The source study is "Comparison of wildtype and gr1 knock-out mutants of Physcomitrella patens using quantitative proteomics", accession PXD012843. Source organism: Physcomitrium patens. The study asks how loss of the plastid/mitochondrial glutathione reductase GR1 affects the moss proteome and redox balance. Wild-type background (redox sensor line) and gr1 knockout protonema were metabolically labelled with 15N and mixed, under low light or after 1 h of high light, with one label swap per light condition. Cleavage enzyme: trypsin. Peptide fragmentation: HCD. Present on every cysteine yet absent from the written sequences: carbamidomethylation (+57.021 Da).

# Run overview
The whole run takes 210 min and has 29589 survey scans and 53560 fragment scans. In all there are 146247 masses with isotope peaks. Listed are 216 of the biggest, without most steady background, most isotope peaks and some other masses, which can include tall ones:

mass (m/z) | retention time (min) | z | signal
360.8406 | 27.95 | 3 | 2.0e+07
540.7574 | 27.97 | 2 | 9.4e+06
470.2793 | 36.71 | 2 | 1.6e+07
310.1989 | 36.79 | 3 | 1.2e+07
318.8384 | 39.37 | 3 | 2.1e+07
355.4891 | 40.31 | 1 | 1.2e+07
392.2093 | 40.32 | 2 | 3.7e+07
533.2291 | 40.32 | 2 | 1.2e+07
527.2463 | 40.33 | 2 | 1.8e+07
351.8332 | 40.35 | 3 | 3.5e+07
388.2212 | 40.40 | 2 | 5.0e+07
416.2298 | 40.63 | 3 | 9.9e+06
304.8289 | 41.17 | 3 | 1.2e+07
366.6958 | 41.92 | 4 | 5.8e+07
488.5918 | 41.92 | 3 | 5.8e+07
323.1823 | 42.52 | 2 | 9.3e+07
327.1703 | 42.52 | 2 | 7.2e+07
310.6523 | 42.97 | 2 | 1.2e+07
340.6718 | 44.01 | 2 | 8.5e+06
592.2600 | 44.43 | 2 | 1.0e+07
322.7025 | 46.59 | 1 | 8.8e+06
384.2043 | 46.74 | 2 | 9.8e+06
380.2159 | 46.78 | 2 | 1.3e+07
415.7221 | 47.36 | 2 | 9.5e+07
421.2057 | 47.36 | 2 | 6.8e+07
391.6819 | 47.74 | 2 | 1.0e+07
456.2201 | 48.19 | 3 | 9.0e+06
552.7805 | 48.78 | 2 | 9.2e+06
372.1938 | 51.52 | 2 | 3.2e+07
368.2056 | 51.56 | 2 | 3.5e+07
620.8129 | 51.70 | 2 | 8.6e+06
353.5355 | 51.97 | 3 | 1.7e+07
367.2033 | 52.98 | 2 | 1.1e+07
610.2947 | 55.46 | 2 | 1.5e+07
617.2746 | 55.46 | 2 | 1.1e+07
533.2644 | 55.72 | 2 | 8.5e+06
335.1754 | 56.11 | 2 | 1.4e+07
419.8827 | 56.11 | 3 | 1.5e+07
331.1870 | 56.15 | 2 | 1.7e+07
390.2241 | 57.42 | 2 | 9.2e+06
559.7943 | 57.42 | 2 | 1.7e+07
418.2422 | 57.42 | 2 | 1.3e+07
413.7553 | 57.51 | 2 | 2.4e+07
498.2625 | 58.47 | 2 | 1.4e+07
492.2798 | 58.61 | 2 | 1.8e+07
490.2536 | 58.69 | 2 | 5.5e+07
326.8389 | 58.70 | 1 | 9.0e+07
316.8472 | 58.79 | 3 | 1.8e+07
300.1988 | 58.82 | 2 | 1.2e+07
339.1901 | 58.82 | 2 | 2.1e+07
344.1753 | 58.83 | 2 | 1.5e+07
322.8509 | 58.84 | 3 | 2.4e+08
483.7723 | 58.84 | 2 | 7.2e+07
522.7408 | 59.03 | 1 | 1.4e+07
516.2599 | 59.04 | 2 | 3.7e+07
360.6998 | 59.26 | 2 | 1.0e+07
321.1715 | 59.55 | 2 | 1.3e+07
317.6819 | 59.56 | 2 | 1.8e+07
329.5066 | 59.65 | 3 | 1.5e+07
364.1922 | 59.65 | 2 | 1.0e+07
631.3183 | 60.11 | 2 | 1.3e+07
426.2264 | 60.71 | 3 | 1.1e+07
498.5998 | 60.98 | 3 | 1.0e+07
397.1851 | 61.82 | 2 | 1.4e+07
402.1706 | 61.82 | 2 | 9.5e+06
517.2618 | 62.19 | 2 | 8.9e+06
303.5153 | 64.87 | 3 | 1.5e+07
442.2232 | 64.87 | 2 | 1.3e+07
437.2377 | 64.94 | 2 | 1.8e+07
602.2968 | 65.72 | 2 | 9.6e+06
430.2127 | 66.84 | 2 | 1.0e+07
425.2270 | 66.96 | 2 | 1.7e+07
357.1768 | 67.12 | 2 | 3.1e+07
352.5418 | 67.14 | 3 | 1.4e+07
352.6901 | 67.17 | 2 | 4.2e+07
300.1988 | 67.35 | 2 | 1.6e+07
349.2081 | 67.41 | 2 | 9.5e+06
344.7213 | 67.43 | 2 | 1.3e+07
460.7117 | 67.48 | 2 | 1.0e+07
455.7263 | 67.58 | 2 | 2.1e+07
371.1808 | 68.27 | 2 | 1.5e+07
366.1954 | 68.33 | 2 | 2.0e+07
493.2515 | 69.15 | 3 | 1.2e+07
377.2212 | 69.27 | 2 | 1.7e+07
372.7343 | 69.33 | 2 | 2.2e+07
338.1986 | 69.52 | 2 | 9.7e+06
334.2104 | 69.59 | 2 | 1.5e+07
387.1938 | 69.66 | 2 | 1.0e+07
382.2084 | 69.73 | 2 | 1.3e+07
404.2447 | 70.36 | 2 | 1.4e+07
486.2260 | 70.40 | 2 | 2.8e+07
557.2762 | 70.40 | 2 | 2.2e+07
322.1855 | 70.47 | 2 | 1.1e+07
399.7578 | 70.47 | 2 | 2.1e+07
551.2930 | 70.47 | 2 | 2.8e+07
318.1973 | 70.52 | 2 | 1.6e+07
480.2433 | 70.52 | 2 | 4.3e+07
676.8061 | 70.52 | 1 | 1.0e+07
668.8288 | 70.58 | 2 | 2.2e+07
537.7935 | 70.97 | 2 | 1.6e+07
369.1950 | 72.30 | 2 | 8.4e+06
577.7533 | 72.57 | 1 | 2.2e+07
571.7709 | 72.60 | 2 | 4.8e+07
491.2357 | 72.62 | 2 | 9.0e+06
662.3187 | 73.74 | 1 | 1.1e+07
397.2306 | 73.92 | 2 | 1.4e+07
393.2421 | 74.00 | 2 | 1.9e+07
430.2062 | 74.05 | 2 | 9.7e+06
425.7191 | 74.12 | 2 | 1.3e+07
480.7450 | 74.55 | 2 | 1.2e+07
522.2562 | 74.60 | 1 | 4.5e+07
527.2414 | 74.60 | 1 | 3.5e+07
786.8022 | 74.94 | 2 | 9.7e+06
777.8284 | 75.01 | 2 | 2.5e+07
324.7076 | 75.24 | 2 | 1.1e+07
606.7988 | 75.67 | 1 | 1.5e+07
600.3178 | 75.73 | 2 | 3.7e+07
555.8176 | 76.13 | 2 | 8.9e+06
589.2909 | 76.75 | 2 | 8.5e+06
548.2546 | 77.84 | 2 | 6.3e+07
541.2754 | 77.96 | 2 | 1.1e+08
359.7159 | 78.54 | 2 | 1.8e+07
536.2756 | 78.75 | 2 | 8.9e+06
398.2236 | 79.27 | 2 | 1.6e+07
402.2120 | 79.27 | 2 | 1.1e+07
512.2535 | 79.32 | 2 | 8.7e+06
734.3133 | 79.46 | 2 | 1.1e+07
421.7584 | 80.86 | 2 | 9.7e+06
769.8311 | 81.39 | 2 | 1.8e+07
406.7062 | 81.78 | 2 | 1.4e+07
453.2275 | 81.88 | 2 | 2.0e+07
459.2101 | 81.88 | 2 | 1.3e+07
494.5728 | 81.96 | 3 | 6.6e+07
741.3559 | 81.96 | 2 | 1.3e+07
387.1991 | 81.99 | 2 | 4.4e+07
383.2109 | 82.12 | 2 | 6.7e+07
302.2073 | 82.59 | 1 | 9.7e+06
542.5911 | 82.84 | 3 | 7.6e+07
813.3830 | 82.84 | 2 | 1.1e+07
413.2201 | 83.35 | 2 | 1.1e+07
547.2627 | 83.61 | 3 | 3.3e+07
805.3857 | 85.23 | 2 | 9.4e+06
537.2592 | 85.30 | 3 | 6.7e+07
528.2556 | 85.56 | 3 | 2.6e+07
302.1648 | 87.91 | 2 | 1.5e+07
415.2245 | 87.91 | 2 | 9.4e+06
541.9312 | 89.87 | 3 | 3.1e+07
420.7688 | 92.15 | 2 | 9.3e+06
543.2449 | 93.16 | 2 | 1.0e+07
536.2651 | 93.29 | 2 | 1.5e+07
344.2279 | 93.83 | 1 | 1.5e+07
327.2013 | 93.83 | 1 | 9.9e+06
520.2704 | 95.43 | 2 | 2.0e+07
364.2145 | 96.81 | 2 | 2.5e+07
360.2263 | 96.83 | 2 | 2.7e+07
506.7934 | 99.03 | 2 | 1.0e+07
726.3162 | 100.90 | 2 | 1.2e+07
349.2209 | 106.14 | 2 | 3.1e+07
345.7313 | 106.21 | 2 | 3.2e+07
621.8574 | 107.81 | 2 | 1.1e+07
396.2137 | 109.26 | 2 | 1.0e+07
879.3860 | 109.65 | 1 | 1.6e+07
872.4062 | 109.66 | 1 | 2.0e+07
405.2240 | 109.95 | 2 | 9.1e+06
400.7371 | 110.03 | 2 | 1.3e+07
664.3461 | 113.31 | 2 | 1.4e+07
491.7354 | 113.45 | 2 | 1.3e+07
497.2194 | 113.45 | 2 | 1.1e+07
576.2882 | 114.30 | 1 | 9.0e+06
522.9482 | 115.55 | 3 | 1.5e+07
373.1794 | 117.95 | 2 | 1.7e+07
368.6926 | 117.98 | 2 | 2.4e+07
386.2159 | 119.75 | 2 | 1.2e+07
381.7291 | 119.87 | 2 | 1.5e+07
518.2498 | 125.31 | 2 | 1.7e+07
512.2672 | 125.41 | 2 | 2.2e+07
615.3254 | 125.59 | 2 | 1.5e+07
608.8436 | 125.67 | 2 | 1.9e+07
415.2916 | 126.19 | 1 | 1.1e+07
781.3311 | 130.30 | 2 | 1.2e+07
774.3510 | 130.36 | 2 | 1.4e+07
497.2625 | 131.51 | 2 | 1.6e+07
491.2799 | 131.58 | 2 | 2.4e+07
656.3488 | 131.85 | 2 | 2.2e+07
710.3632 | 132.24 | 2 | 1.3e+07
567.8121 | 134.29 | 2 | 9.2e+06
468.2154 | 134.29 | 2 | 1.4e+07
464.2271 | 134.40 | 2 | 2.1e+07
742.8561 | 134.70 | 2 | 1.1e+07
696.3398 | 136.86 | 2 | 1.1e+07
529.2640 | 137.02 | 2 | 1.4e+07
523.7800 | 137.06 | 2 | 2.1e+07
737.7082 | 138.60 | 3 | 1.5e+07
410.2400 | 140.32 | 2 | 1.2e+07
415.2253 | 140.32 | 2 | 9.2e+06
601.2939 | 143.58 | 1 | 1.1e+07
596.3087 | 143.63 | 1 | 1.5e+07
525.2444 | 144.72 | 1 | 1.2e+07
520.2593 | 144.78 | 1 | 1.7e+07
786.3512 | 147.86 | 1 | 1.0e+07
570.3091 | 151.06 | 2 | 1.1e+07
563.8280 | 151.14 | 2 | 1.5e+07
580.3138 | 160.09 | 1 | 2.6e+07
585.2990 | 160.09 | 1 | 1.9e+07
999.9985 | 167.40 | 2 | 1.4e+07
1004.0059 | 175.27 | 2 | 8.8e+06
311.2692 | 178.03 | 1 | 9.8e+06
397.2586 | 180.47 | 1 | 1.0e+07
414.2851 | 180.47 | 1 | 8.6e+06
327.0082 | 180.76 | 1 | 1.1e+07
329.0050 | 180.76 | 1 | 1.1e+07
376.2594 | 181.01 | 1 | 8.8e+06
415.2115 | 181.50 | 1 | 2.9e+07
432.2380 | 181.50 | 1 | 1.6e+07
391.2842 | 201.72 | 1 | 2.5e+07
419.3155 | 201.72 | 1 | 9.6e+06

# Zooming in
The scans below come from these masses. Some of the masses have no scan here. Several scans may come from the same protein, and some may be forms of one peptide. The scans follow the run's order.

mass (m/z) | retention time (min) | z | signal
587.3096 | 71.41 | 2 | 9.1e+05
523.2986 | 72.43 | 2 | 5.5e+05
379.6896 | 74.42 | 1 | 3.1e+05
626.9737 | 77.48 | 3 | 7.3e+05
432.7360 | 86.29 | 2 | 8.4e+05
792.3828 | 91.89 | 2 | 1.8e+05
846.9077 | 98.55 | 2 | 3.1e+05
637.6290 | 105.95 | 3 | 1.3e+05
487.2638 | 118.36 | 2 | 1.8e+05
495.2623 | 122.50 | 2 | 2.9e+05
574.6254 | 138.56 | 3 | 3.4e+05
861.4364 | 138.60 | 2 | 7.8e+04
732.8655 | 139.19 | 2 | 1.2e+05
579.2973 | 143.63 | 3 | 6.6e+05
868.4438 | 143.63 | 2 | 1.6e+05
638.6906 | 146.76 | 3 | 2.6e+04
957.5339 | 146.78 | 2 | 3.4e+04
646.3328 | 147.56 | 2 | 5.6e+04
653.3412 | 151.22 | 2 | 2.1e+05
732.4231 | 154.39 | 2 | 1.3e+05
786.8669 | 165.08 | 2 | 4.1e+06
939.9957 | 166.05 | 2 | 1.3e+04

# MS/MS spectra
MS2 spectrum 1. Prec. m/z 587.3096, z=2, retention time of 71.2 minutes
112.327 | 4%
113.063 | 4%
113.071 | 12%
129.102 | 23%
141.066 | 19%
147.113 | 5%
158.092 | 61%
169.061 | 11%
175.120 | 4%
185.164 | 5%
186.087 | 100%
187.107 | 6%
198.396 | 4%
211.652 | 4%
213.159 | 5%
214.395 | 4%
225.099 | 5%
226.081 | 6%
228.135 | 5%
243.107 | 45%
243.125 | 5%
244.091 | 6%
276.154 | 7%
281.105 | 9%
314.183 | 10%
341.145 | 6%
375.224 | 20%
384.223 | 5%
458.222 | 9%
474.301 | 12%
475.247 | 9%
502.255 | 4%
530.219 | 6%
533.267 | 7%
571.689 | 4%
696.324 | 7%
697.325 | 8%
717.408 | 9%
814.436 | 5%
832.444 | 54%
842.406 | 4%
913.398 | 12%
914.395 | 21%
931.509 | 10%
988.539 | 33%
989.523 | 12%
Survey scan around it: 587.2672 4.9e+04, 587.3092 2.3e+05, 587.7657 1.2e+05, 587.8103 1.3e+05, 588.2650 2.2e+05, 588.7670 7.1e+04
Peak annotations: 129.102: y1-H2O, 147.113: y1, 158.092: a2, 169.061: b2-NH3, 186.087: b2, 187.107: internal-SV, 225.099: b3-H2O, 226.081: b3-NH3, 228.135: internal-AGV, 243.107: b3, 276.154: y2, 375.224: y3, 474.301: y4, 717.408: y7, 814.436: y8-H2O, 832.444: y8, 931.509: y9, 988.539: y10
Assignment: NAGVN(+0.98)GSVVVEK
Conf.: firm, 99%
Next best: none
Source protein: RuBisCO large subunit-binding protein subunit beta, chloroplastic (LOC112278348, A9TNZ2)

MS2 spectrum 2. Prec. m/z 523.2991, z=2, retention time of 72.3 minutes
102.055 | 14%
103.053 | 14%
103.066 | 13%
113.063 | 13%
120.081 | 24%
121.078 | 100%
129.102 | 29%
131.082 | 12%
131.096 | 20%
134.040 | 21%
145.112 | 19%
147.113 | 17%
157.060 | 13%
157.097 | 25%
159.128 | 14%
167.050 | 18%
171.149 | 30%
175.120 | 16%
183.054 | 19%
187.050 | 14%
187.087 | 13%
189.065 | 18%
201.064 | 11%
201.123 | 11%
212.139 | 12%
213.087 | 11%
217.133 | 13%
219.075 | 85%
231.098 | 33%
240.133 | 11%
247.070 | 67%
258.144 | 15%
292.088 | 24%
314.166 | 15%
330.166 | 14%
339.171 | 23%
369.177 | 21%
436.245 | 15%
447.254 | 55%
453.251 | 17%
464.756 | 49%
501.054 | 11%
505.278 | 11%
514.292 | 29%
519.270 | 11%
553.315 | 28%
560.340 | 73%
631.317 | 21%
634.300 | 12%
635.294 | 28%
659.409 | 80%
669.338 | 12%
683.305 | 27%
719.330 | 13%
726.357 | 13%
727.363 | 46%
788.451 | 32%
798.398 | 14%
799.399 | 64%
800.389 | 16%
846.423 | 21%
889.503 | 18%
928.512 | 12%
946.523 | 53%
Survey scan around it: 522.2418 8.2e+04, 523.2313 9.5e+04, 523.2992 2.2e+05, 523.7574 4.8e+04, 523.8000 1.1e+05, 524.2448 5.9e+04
Peak annotations: 102.055: imm(E), 129.102: a2, 147.113: y1, 157.097: b2, 201.123: y2-NH3, 240.133: b3-H2O, 258.144: b3, 330.166: internal-TEV, 369.177: b4-H2O, 436.245: y9-H2O++, 447.254: y5, 464.756: y10-H2O++, 514.292: precursor-H2O++, 560.340: y6, 659.409: y7, 788.451: y8, 889.503: y9, 928.512: y10-H2O, 946.523: y10
Assignment: VGTEVLGTAAK
Conf.: firm, 99%
Next best: none
Source protein: RuBisCO large subunit-binding protein subunit beta, chloroplastic (LOC112278348, A9TNZ2)

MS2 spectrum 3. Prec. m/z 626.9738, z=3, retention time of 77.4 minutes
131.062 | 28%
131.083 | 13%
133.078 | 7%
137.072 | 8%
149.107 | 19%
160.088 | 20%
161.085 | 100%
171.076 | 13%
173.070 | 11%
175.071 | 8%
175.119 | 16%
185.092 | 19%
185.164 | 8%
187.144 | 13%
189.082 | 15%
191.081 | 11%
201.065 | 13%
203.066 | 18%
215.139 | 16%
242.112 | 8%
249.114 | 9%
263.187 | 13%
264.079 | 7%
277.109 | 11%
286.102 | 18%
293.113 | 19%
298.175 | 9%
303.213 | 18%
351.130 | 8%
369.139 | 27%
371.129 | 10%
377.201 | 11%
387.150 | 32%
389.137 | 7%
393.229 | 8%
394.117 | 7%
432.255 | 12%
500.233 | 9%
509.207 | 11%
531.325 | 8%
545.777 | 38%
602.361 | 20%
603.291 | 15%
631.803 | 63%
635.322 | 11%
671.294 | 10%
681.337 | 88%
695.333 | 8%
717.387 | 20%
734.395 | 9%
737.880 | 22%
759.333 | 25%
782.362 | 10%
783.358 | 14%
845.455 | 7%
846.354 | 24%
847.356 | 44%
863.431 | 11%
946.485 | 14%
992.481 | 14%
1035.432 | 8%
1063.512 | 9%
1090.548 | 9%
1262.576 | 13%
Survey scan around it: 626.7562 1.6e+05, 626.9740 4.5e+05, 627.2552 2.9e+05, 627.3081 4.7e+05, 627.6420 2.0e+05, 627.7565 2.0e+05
Peak annotations: 175.071: a2, 175.119: y1, 203.066: b2, 286.102: b3-H2O, 303.213: y2, 387.150: b4-H2O, 432.255: y3, 500.233: b5-H2O, 531.325: y4, 545.777: y10++, 602.361: y5, 603.291: y11++, 631.803: y12++, 681.337: y13++, 717.387: y6, 737.880: y14++, 845.455: y7, 946.485: y8, 1090.548: y10
Assignment: DSTTIVGDGSTQDAVEKR
Conf.: firm, 99%
Next best: none
Source protein: RuBisCO large subunit-binding protein subunit beta, chloroplastic (LOC112278348, A9TNZ2)

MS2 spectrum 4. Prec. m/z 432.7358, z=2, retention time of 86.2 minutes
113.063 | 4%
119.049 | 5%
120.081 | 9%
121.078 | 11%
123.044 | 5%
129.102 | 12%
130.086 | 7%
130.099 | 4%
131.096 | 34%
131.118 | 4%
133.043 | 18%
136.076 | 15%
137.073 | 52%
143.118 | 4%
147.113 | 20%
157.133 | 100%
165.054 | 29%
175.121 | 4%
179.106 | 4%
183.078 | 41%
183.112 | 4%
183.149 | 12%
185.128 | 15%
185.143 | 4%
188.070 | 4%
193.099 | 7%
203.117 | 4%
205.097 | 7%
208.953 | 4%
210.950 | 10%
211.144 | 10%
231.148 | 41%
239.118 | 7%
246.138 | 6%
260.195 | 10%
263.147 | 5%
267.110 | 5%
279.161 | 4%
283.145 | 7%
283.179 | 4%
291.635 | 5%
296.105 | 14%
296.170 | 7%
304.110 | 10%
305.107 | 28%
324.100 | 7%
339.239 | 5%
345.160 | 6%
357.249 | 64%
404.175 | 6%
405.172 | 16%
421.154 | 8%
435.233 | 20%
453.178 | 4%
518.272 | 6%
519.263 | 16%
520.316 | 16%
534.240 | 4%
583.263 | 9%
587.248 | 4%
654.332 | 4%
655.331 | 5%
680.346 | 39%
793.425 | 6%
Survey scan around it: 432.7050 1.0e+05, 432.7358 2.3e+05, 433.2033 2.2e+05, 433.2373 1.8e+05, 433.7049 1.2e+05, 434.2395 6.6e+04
Peak annotations: 129.102: y1-H2O, 130.086: y1-NH3, 133.043: imm(C(cam)), 136.076: imm(Y), 147.113: y1, 157.133: a2, 185.128: b2, 260.195: y2, 339.239: y3-H2O, 345.160: b3, 357.249: y3, 421.154: internal-CYP, 520.316: y4, 534.240: internal-LCYP, 680.346: y5, 793.425: y6
Assignment: ALCYPLK
Conf.: firm, 99%
Next best: none
Source protein: a variant or close relative of RuBisCO large subunit-binding protein subunit beta, chloroplastic (LOC112278348, A9TNZ2)

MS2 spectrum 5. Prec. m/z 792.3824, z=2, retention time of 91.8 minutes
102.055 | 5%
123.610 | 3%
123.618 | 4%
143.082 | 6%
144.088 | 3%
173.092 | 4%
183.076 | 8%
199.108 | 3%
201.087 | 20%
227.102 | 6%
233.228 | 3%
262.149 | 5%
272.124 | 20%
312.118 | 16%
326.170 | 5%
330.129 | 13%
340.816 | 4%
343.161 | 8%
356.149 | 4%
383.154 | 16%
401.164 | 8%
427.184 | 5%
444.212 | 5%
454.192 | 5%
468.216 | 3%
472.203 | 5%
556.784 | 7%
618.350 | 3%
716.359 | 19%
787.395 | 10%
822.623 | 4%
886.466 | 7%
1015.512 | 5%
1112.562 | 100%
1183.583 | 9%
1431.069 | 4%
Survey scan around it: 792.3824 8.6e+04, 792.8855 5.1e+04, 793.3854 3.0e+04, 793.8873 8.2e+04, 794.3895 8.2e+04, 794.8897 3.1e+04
Peak annotations: 102.055: a1, 143.082: internal-AA, 173.092: a2, 183.076: b2-H2O, 199.108: internal-PE-CO, 201.087: b2, 227.102: internal-PE, 262.149: y2, 272.124: internal-AEA, 312.118: b3-H2O, 326.170: internal-PEV, 330.129: b3, 343.161: internal-AEAA, 383.154: b4-H2O, 401.164: b4, 444.212: a5, 454.192: b5-H2O, 472.203: b5, 556.784: y10++, 716.359: y6, 787.395: y7, 886.466: y8, 1015.512: y9, 1112.562: y10, 1183.583: y11
Assignment: EAEAAPEVAPEVESR
Conf.: firm, 99%
Next best: none
Source protein: Uncharacterized protein (PHYPA_025712, A0A2K1IQN4)

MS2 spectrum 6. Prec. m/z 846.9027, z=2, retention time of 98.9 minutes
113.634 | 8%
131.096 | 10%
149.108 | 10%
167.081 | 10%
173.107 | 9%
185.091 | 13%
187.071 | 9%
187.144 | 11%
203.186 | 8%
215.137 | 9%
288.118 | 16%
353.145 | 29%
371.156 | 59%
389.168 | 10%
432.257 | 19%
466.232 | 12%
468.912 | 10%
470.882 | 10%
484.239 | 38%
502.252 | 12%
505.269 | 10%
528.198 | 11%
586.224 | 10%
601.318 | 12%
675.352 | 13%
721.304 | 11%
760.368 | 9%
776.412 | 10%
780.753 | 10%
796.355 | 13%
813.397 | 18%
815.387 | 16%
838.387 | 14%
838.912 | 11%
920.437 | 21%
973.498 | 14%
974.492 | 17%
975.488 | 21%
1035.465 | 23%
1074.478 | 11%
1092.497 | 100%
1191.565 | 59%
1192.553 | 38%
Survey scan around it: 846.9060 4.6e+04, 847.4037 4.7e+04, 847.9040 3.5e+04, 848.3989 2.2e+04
Peak annotations: 187.071: b2, 187.144: internal-TI-CO, 215.137: internal-TI, 288.118: b3, 371.156: b4-H2O, 389.168: b4, 432.257: y4, 484.239: b5-H2O, 502.252: b5, 601.318: b6, 675.352: y6, 838.387: precursor-NH3++, 920.437: y9, 1035.465: y10, 1074.478: y11-H2O, 1092.497: y11, 1191.565: y12
Assignment: DATTIVGDGSTQDAVSR
Conf.: firm, 99%
Next best: none
Source protein: a variant or close relative of RuBisCO large subunit-binding protein subunit beta, chloroplastic (LOC112278348, A9TNZ2)

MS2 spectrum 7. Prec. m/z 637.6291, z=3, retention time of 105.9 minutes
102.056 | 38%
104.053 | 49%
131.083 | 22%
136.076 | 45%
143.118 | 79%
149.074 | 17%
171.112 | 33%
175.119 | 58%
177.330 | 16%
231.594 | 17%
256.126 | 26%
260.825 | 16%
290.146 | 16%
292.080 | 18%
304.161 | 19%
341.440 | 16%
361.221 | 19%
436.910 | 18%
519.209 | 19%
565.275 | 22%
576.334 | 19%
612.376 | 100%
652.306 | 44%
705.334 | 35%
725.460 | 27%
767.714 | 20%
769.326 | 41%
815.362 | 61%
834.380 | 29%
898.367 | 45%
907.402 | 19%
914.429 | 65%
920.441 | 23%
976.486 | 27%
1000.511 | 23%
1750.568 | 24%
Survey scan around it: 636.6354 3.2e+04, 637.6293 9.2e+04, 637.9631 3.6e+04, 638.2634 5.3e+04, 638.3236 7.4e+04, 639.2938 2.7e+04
Peak annotations: 102.056: imm(E), 104.053: imm(M), 131.083: a2, 136.076: imm(Y), 175.119: y1, 290.146: y2, 565.275: y4, 652.306: b6, 705.334: y6-CH4SO, 769.326: y6, 815.362: b7, 898.367: y7, 914.429: b8
Assignment: SAENHLYVVEGM(+15.99)QFDR
Conf.: firm, 99%
Next best: none
Source protein: a variant or close relative of RuBisCO large subunit-binding protein subunit beta, chloroplastic (LOC112278348, A9TNZ2)

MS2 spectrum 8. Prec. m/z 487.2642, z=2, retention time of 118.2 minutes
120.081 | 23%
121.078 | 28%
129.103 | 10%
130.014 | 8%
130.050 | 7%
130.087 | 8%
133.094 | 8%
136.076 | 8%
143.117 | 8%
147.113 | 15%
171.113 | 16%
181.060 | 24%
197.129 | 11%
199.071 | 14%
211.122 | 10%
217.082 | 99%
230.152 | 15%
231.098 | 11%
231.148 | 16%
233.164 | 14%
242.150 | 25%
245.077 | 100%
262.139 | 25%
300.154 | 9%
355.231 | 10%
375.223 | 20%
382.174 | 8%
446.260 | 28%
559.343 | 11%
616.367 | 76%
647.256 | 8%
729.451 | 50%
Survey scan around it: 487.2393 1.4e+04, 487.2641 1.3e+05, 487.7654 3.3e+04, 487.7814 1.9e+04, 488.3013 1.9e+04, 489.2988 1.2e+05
Peak annotations: 129.103: y1-H2O, 130.087: y1-NH3, 143.117: internal-IG-CO, 147.113: y1, 171.113: internal-IG, 217.082: a2, 242.150: internal-GLA, 245.077: b2, 262.139: y2, 300.154: internal-EIG, 355.231: internal-IGLA, 375.223: y3, 446.260: y4, 559.343: y5, 616.367: y6, 729.451: y7
Assignment: DEIGLALDK
Conf.: firm, 99%
Next best: none
Source protein: a variant or close relative of RuBisCO large subunit-binding protein subunit beta, chloroplastic (LOC112278348, A9TNZ2)

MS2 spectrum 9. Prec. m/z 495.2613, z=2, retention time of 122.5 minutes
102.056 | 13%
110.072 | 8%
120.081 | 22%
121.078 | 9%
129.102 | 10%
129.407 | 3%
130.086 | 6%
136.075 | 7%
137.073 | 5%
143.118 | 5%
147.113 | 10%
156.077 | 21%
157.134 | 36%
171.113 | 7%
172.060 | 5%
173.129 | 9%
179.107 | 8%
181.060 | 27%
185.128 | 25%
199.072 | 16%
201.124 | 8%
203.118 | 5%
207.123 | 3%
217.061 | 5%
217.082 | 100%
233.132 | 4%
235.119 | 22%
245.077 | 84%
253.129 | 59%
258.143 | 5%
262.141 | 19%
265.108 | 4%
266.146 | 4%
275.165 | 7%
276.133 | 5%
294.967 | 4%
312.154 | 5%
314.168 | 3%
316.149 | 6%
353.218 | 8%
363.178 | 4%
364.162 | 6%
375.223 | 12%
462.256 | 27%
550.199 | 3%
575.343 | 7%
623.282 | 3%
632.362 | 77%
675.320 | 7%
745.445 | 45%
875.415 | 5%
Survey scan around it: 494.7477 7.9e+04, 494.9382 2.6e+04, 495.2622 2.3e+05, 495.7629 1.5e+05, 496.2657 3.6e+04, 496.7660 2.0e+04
Peak annotations: 102.056: imm(E), 129.102: y1-H2O, 130.086: y1-NH3, 143.118: internal-LG-CO, 147.113: y1, 171.113: internal-LG, 173.129: internal-LS-CO, 201.124: internal-LS, 217.082: a2, 245.077: b2, 258.143: internal-GLS, 262.141: y2, 316.149: internal-SLD, 375.223: y3, 462.256: y4, 575.343: y5, 632.362: y6, 745.445: y7
Assignment: DELGLSLDK
Conf.: firm, 99%
Next best: none
Source protein: RuBisCO large subunit-binding protein subunit beta, chloroplastic (LOC112278348, A9TNZ2)

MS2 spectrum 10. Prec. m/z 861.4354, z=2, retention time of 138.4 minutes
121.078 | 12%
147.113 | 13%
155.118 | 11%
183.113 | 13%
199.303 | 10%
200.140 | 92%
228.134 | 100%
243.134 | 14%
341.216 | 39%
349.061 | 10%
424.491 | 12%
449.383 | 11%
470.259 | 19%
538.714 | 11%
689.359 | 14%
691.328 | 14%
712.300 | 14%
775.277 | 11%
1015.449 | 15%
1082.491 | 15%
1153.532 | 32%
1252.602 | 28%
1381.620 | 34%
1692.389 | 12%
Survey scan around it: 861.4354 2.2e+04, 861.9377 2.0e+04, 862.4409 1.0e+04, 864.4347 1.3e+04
Peak annotations: 147.113: y1, 200.140: a2, 228.134: b2, 243.134: internal-IE, 341.216: b3, 470.259: b4, 691.328: y11++, 1082.491: y8, 1153.532: y9, 1252.602: y10
Assignment: NLIEVAEQEYEKEK
Conf.: good, 90%
Next best: none
Source protein: a variant or close relative of RuBisCO large subunit-binding protein subunit beta, chloroplastic (LOC112278348, A9TNZ2)

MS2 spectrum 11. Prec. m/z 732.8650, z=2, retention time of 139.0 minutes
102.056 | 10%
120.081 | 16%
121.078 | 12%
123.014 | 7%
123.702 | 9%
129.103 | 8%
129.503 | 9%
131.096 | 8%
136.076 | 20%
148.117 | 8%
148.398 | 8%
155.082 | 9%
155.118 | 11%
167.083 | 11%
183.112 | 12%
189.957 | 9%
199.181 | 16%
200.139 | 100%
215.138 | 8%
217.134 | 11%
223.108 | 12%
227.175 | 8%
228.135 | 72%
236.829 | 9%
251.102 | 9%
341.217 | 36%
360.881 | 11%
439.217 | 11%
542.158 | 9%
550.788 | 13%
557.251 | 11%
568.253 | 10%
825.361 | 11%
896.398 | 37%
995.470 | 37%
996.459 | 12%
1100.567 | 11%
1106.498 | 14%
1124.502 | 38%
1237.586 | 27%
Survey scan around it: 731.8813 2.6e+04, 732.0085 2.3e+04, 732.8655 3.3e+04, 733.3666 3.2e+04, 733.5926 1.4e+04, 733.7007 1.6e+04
Against scan 10, this peptide measures about 257.14 Da lighter. Shared peaks include that scan's b2 and b3. Shifted by that mass: that scan's y8 to 825.361 (y6 here), y9 to 896.398 (y7 here), y10 to 995.470 (y8 here).
Peak annotations: 102.056: imm(E), 129.103: y1-H2O, 136.076: imm(Y), 199.181: internal-LI-CO, 200.139: a2, 227.175: internal-LI, 228.135: b2, 341.217: b3, 439.217: y3, 568.253: y4, 825.361: y6, 896.398: y7, 995.470: y8, 1106.498: y9-H2O, 1124.502: y9, 1237.586: y10
Assignment: NLIEVAEQEYEK
Conf.: firm, 99%
Next best: none
Source protein: a variant or close relative of RuBisCO large subunit-binding protein subunit beta, chloroplastic (LOC112278348, A9TNZ2)

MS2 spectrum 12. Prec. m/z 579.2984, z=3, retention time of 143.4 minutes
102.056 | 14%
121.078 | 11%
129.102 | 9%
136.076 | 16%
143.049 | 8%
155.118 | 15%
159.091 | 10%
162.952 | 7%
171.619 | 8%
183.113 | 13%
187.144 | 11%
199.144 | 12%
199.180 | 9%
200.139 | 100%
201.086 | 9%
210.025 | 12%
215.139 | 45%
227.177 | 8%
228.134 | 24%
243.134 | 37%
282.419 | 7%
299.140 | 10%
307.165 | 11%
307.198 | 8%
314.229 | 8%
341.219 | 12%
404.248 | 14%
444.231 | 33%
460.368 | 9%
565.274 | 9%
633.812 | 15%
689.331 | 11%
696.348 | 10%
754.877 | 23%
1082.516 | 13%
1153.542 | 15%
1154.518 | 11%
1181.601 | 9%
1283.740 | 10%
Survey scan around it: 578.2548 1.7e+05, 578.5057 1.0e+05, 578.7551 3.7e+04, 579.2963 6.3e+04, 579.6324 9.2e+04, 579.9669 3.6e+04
Peak annotations: 102.056: imm(E), 129.102: y1-H2O, 136.076: imm(Y), 199.180: internal-LI-CO, 200.139: a2, 201.086: internal-AE, 215.139: internal-IE-CO, 227.177: internal-LI, 228.134: b2, 243.134: internal-IE, 341.219: b3, 404.248: y3, 633.812: y10++, 689.331: y11-H2O++, 696.348: y5, 754.877: y12++, 1082.516: y8, 1153.542: y9
Assignment: NLIEIAEQEYEKEK
Conf.: firm, 99%
Next best: none
Source protein: RuBisCO large subunit-binding protein subunit beta, chloroplastic (LOC112278348, A9TNZ2)

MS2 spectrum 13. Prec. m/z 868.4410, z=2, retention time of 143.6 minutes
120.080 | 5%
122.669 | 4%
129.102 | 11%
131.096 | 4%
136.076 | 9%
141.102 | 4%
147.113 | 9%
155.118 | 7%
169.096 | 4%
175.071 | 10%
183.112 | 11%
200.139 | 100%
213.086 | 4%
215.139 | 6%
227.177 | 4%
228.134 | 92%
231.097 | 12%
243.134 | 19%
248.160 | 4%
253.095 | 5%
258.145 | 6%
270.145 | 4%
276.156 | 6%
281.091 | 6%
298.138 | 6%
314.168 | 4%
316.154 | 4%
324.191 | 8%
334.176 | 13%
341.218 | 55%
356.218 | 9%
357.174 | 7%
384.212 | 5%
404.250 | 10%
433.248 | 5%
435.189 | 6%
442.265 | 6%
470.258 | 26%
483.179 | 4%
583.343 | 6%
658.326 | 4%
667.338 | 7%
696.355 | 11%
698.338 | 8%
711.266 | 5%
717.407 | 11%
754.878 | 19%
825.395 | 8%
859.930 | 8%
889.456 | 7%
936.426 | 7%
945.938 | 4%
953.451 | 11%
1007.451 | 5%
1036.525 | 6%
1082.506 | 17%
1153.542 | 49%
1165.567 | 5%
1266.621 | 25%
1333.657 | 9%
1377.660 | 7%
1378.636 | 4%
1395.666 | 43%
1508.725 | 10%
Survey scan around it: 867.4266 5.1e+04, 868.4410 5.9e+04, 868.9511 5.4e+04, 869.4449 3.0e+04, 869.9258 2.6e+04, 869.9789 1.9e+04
Same neutral mass as scan 12, at another charge and at about the same time. Shared peaks include scan 12's b2, b3, y3, y5, y8, y9 and y12++.
Peak annotations: 129.102: y1-H2O, 136.076: imm(Y), 147.113: y1, 200.139: a2, 215.139: internal-IE-CO, 227.177: internal-LI, 228.134: b2, 243.134: internal-IE, 258.145: y2-H2O, 276.156: y2, 314.168: internal-EIA, 324.191: b3-NH3, 341.218: b3, 356.218: internal-LIE, 404.250: y3, 442.265: a4, 470.258: b4, 583.343: b5, 696.355: y5, 698.338: y11++, 754.878: y12++, 825.395: y6, 859.930: precursor-NH3++, 936.426: y7-NH3, 953.451: y7, 1082.506: y8, 1153.542: y9, 1266.621: y10, 1377.660: y11-H2O, 1378.636: y11-NH3, 1395.666: y11, 1508.725: y12
Assignment: NLIEIAEQEYEKEK
Conf.: firm, 99%
Next best: none
Source protein: RuBisCO large subunit-binding protein subunit beta, chloroplastic (LOC112278348, A9TNZ2)

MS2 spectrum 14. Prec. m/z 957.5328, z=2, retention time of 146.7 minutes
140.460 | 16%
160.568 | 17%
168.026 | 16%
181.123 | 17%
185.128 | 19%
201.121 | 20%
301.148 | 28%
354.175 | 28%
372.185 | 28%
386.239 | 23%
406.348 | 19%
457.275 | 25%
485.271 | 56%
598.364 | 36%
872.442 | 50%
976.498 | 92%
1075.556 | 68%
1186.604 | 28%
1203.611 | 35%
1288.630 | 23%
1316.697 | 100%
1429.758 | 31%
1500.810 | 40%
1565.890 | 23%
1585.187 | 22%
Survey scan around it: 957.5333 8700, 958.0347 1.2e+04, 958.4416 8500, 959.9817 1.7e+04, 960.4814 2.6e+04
Peak annotations: 185.128: internal-AI, 201.121: b2, 301.148: internal-AQT, 457.275: a6, 485.271: b6, 598.364: b7, 976.498: y9, 1075.556: y10, 1186.604: y11-NH3, 1203.611: y11, 1316.697: y12, 1429.758: y13, 1500.810: y14
Assignment: LSGGVAIIQVGAQTETELK
Conf.: good, 90%
Next best: none
Source protein: RuBisCO large subunit-binding protein subunit beta, chloroplastic (LOC112278348, A9TNZ2)

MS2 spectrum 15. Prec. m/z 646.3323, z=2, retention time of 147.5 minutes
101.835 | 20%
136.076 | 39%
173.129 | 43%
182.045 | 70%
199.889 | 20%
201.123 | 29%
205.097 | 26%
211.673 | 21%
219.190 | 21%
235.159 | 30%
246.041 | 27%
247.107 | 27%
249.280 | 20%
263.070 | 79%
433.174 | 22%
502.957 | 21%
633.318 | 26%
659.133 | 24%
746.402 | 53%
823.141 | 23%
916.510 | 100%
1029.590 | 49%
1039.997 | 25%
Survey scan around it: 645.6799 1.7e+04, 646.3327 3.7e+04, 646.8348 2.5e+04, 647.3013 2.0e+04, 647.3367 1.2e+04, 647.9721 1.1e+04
Peak annotations: 173.129: internal-SI-CO, 201.123: internal-SI, 263.070: b2, 433.174: b4, 633.318: y5, 746.402: y6, 916.510: y8, 1029.590: y9
Assignment: DM(+15.99)IGILEESIR
Conf.: firm, 99%
Next best: none
Source protein: a variant or close relative of RuBisCO large subunit-binding protein subunit beta, chloroplastic (LOC112278348, A9TNZ2)

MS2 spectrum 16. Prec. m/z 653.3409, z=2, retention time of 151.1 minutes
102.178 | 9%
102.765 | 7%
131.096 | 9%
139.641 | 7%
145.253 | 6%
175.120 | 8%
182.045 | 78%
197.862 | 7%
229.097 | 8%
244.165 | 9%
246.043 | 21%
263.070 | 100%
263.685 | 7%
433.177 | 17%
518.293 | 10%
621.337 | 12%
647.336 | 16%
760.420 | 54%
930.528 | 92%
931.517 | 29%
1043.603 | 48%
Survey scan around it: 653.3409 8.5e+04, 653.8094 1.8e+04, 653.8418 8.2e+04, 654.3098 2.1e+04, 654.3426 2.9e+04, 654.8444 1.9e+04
Peak annotations: 175.120: y1, 263.070: b2, 433.177: b4, 518.293: y4, 621.337: precursor-CH4SO++, 647.336: y5, 760.420: y6, 930.528: y8, 1043.603: y9
Assignment: DM(+15.99)IGILEETIR
Conf.: firm, 99%
Next best: none
Source protein: RuBisCO large subunit-binding protein subunit beta, chloroplastic (LOC112278348, A9TNZ2)

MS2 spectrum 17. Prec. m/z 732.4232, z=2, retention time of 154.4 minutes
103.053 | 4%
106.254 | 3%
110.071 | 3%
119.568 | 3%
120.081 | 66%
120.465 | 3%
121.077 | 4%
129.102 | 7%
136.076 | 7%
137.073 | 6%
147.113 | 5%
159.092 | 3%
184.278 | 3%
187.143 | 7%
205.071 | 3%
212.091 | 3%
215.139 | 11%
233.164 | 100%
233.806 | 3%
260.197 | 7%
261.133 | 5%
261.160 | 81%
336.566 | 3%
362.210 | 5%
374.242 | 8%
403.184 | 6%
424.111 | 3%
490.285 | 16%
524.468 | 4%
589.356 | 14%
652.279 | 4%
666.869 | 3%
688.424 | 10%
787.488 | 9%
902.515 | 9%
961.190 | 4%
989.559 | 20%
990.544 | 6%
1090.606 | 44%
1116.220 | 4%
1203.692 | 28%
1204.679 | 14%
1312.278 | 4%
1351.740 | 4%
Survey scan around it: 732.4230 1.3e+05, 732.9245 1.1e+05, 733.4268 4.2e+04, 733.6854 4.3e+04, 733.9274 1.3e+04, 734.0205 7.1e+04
Peak annotations: 120.081: imm(F), 129.102: y1-H2O, 147.113: y1, 187.143: internal-LT-CO, 215.139: internal-LT, 233.164: a2, 260.197: y2, 261.160: b2, 362.210: internal-FLT, 374.242: b3, 403.184: internal-TSDV, 490.285: y4, 589.356: y5, 666.869: y12-H2O++, 688.424: y6, 787.488: y7, 902.515: y8, 989.559: y9, 1090.606: y10, 1203.692: y11
Assignment: IFLTSDVVVTEIK
Conf.: firm, 99%
Next best: none
Source protein: RuBisCO large subunit-binding protein subunit beta, chloroplastic (LOC112278348, A9TNZ2)

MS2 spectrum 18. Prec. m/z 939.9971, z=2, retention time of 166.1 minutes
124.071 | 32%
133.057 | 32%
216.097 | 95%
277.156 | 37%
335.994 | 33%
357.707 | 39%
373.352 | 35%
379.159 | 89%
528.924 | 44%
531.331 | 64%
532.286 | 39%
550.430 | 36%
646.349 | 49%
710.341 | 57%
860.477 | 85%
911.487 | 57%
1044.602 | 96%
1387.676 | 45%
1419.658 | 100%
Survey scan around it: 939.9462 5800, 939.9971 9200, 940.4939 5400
Peak annotations: 216.097: b2, 379.159: b3, 646.349: y6, 860.477: y8, 1044.602: y10, 1387.676: b13-H2O
Assignment: SQYLDDIAILTN(+0.98)GTVVR
Conf.: good, 90%
Next best: none
Source protein: RuBisCO large subunit-binding protein subunit beta, chloroplastic (LOC112278348, A9TNZ2)

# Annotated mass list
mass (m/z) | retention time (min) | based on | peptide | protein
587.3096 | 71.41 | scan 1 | NAGVN(+0.98)GSVVVEK | RuBisCO large subunit-binding protein subunit beta, chloroplastic (A9TNZ2)
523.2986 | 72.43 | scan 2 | VGTEVLGTAAK | RuBisCO large subunit-binding protein subunit beta, chloroplastic (A9TNZ2)
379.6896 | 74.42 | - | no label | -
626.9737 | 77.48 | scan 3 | DSTTIVGDGSTQDAVEKR | RuBisCO large subunit-binding protein subunit beta, chloroplastic (A9TNZ2)
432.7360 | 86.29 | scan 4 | ALCYPLK | a variant or close relative of RuBisCO large subunit-binding protein subunit beta, chloroplastic (A9TNZ2)
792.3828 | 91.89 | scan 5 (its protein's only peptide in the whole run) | EAEAAPEVAPEVESR | Uncharacterized protein (A0A2K1IQN4) (rests on one peptide)
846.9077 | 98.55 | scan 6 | DATTIVGDGSTQDAVSR | a variant or close relative of RuBisCO large subunit-binding protein subunit beta, chloroplastic (A9TNZ2)
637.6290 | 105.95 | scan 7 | SAENHLYVVEGM(+15.99)QFDR | a variant or close relative of RuBisCO large subunit-binding protein subunit beta, chloroplastic (A9TNZ2)
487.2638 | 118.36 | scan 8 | DEIGLALDK | a variant or close relative of RuBisCO large subunit-binding protein subunit beta, chloroplastic (A9TNZ2)
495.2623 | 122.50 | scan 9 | DELGLSLDK | RuBisCO large subunit-binding protein subunit beta, chloroplastic (A9TNZ2)
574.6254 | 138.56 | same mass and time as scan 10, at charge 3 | NLIEVAEQEYEKEK | a variant or close relative of RuBisCO large subunit-binding protein subunit beta, chloroplastic (A9TNZ2)
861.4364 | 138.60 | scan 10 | NLIEVAEQEYEKEK | a variant or close relative of RuBisCO large subunit-binding protein subunit beta, chloroplastic (A9TNZ2)
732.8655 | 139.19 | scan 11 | NLIEVAEQEYEK | a variant or close relative of RuBisCO large subunit-binding protein subunit beta, chloroplastic (A9TNZ2)
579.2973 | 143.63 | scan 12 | NLIEIAEQEYEKEK | RuBisCO large subunit-binding protein subunit beta, chloroplastic (A9TNZ2)
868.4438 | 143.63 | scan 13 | NLIEIAEQEYEKEK | RuBisCO large subunit-binding protein subunit beta, chloroplastic (A9TNZ2)
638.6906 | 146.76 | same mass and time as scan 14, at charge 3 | LSGGVAIIQVGAQTETELK | RuBisCO large subunit-binding protein subunit beta, chloroplastic (A9TNZ2)
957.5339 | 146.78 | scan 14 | LSGGVAIIQVGAQTETELK | RuBisCO large subunit-binding protein subunit beta, chloroplastic (A9TNZ2)
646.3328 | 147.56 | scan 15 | DM(+15.99)IGILEESIR | a variant or close relative of RuBisCO large subunit-binding protein subunit beta, chloroplastic (A9TNZ2)
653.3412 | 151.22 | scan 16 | DM(+15.99)IGILEETIR | RuBisCO large subunit-binding protein subunit beta, chloroplastic (A9TNZ2)
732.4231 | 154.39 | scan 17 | IFLTSDVVVTEIK | RuBisCO large subunit-binding protein subunit beta, chloroplastic (A9TNZ2)
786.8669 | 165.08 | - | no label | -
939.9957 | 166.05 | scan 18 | SQYLDDIAILTN(+0.98)GTVVR | RuBisCO large subunit-binding protein subunit beta, chloroplastic (A9TNZ2)

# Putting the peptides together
- Scans 1, 2, 3, 4, 6, 7, 8, 9, 10, 11, 12, 13, 14, 15, 16, 17 and 18: 16 peptides of RuBisCO large subunit-binding protein subunit beta, chloroplastic (LOC112278348, A9TNZ2) or of its close relatives.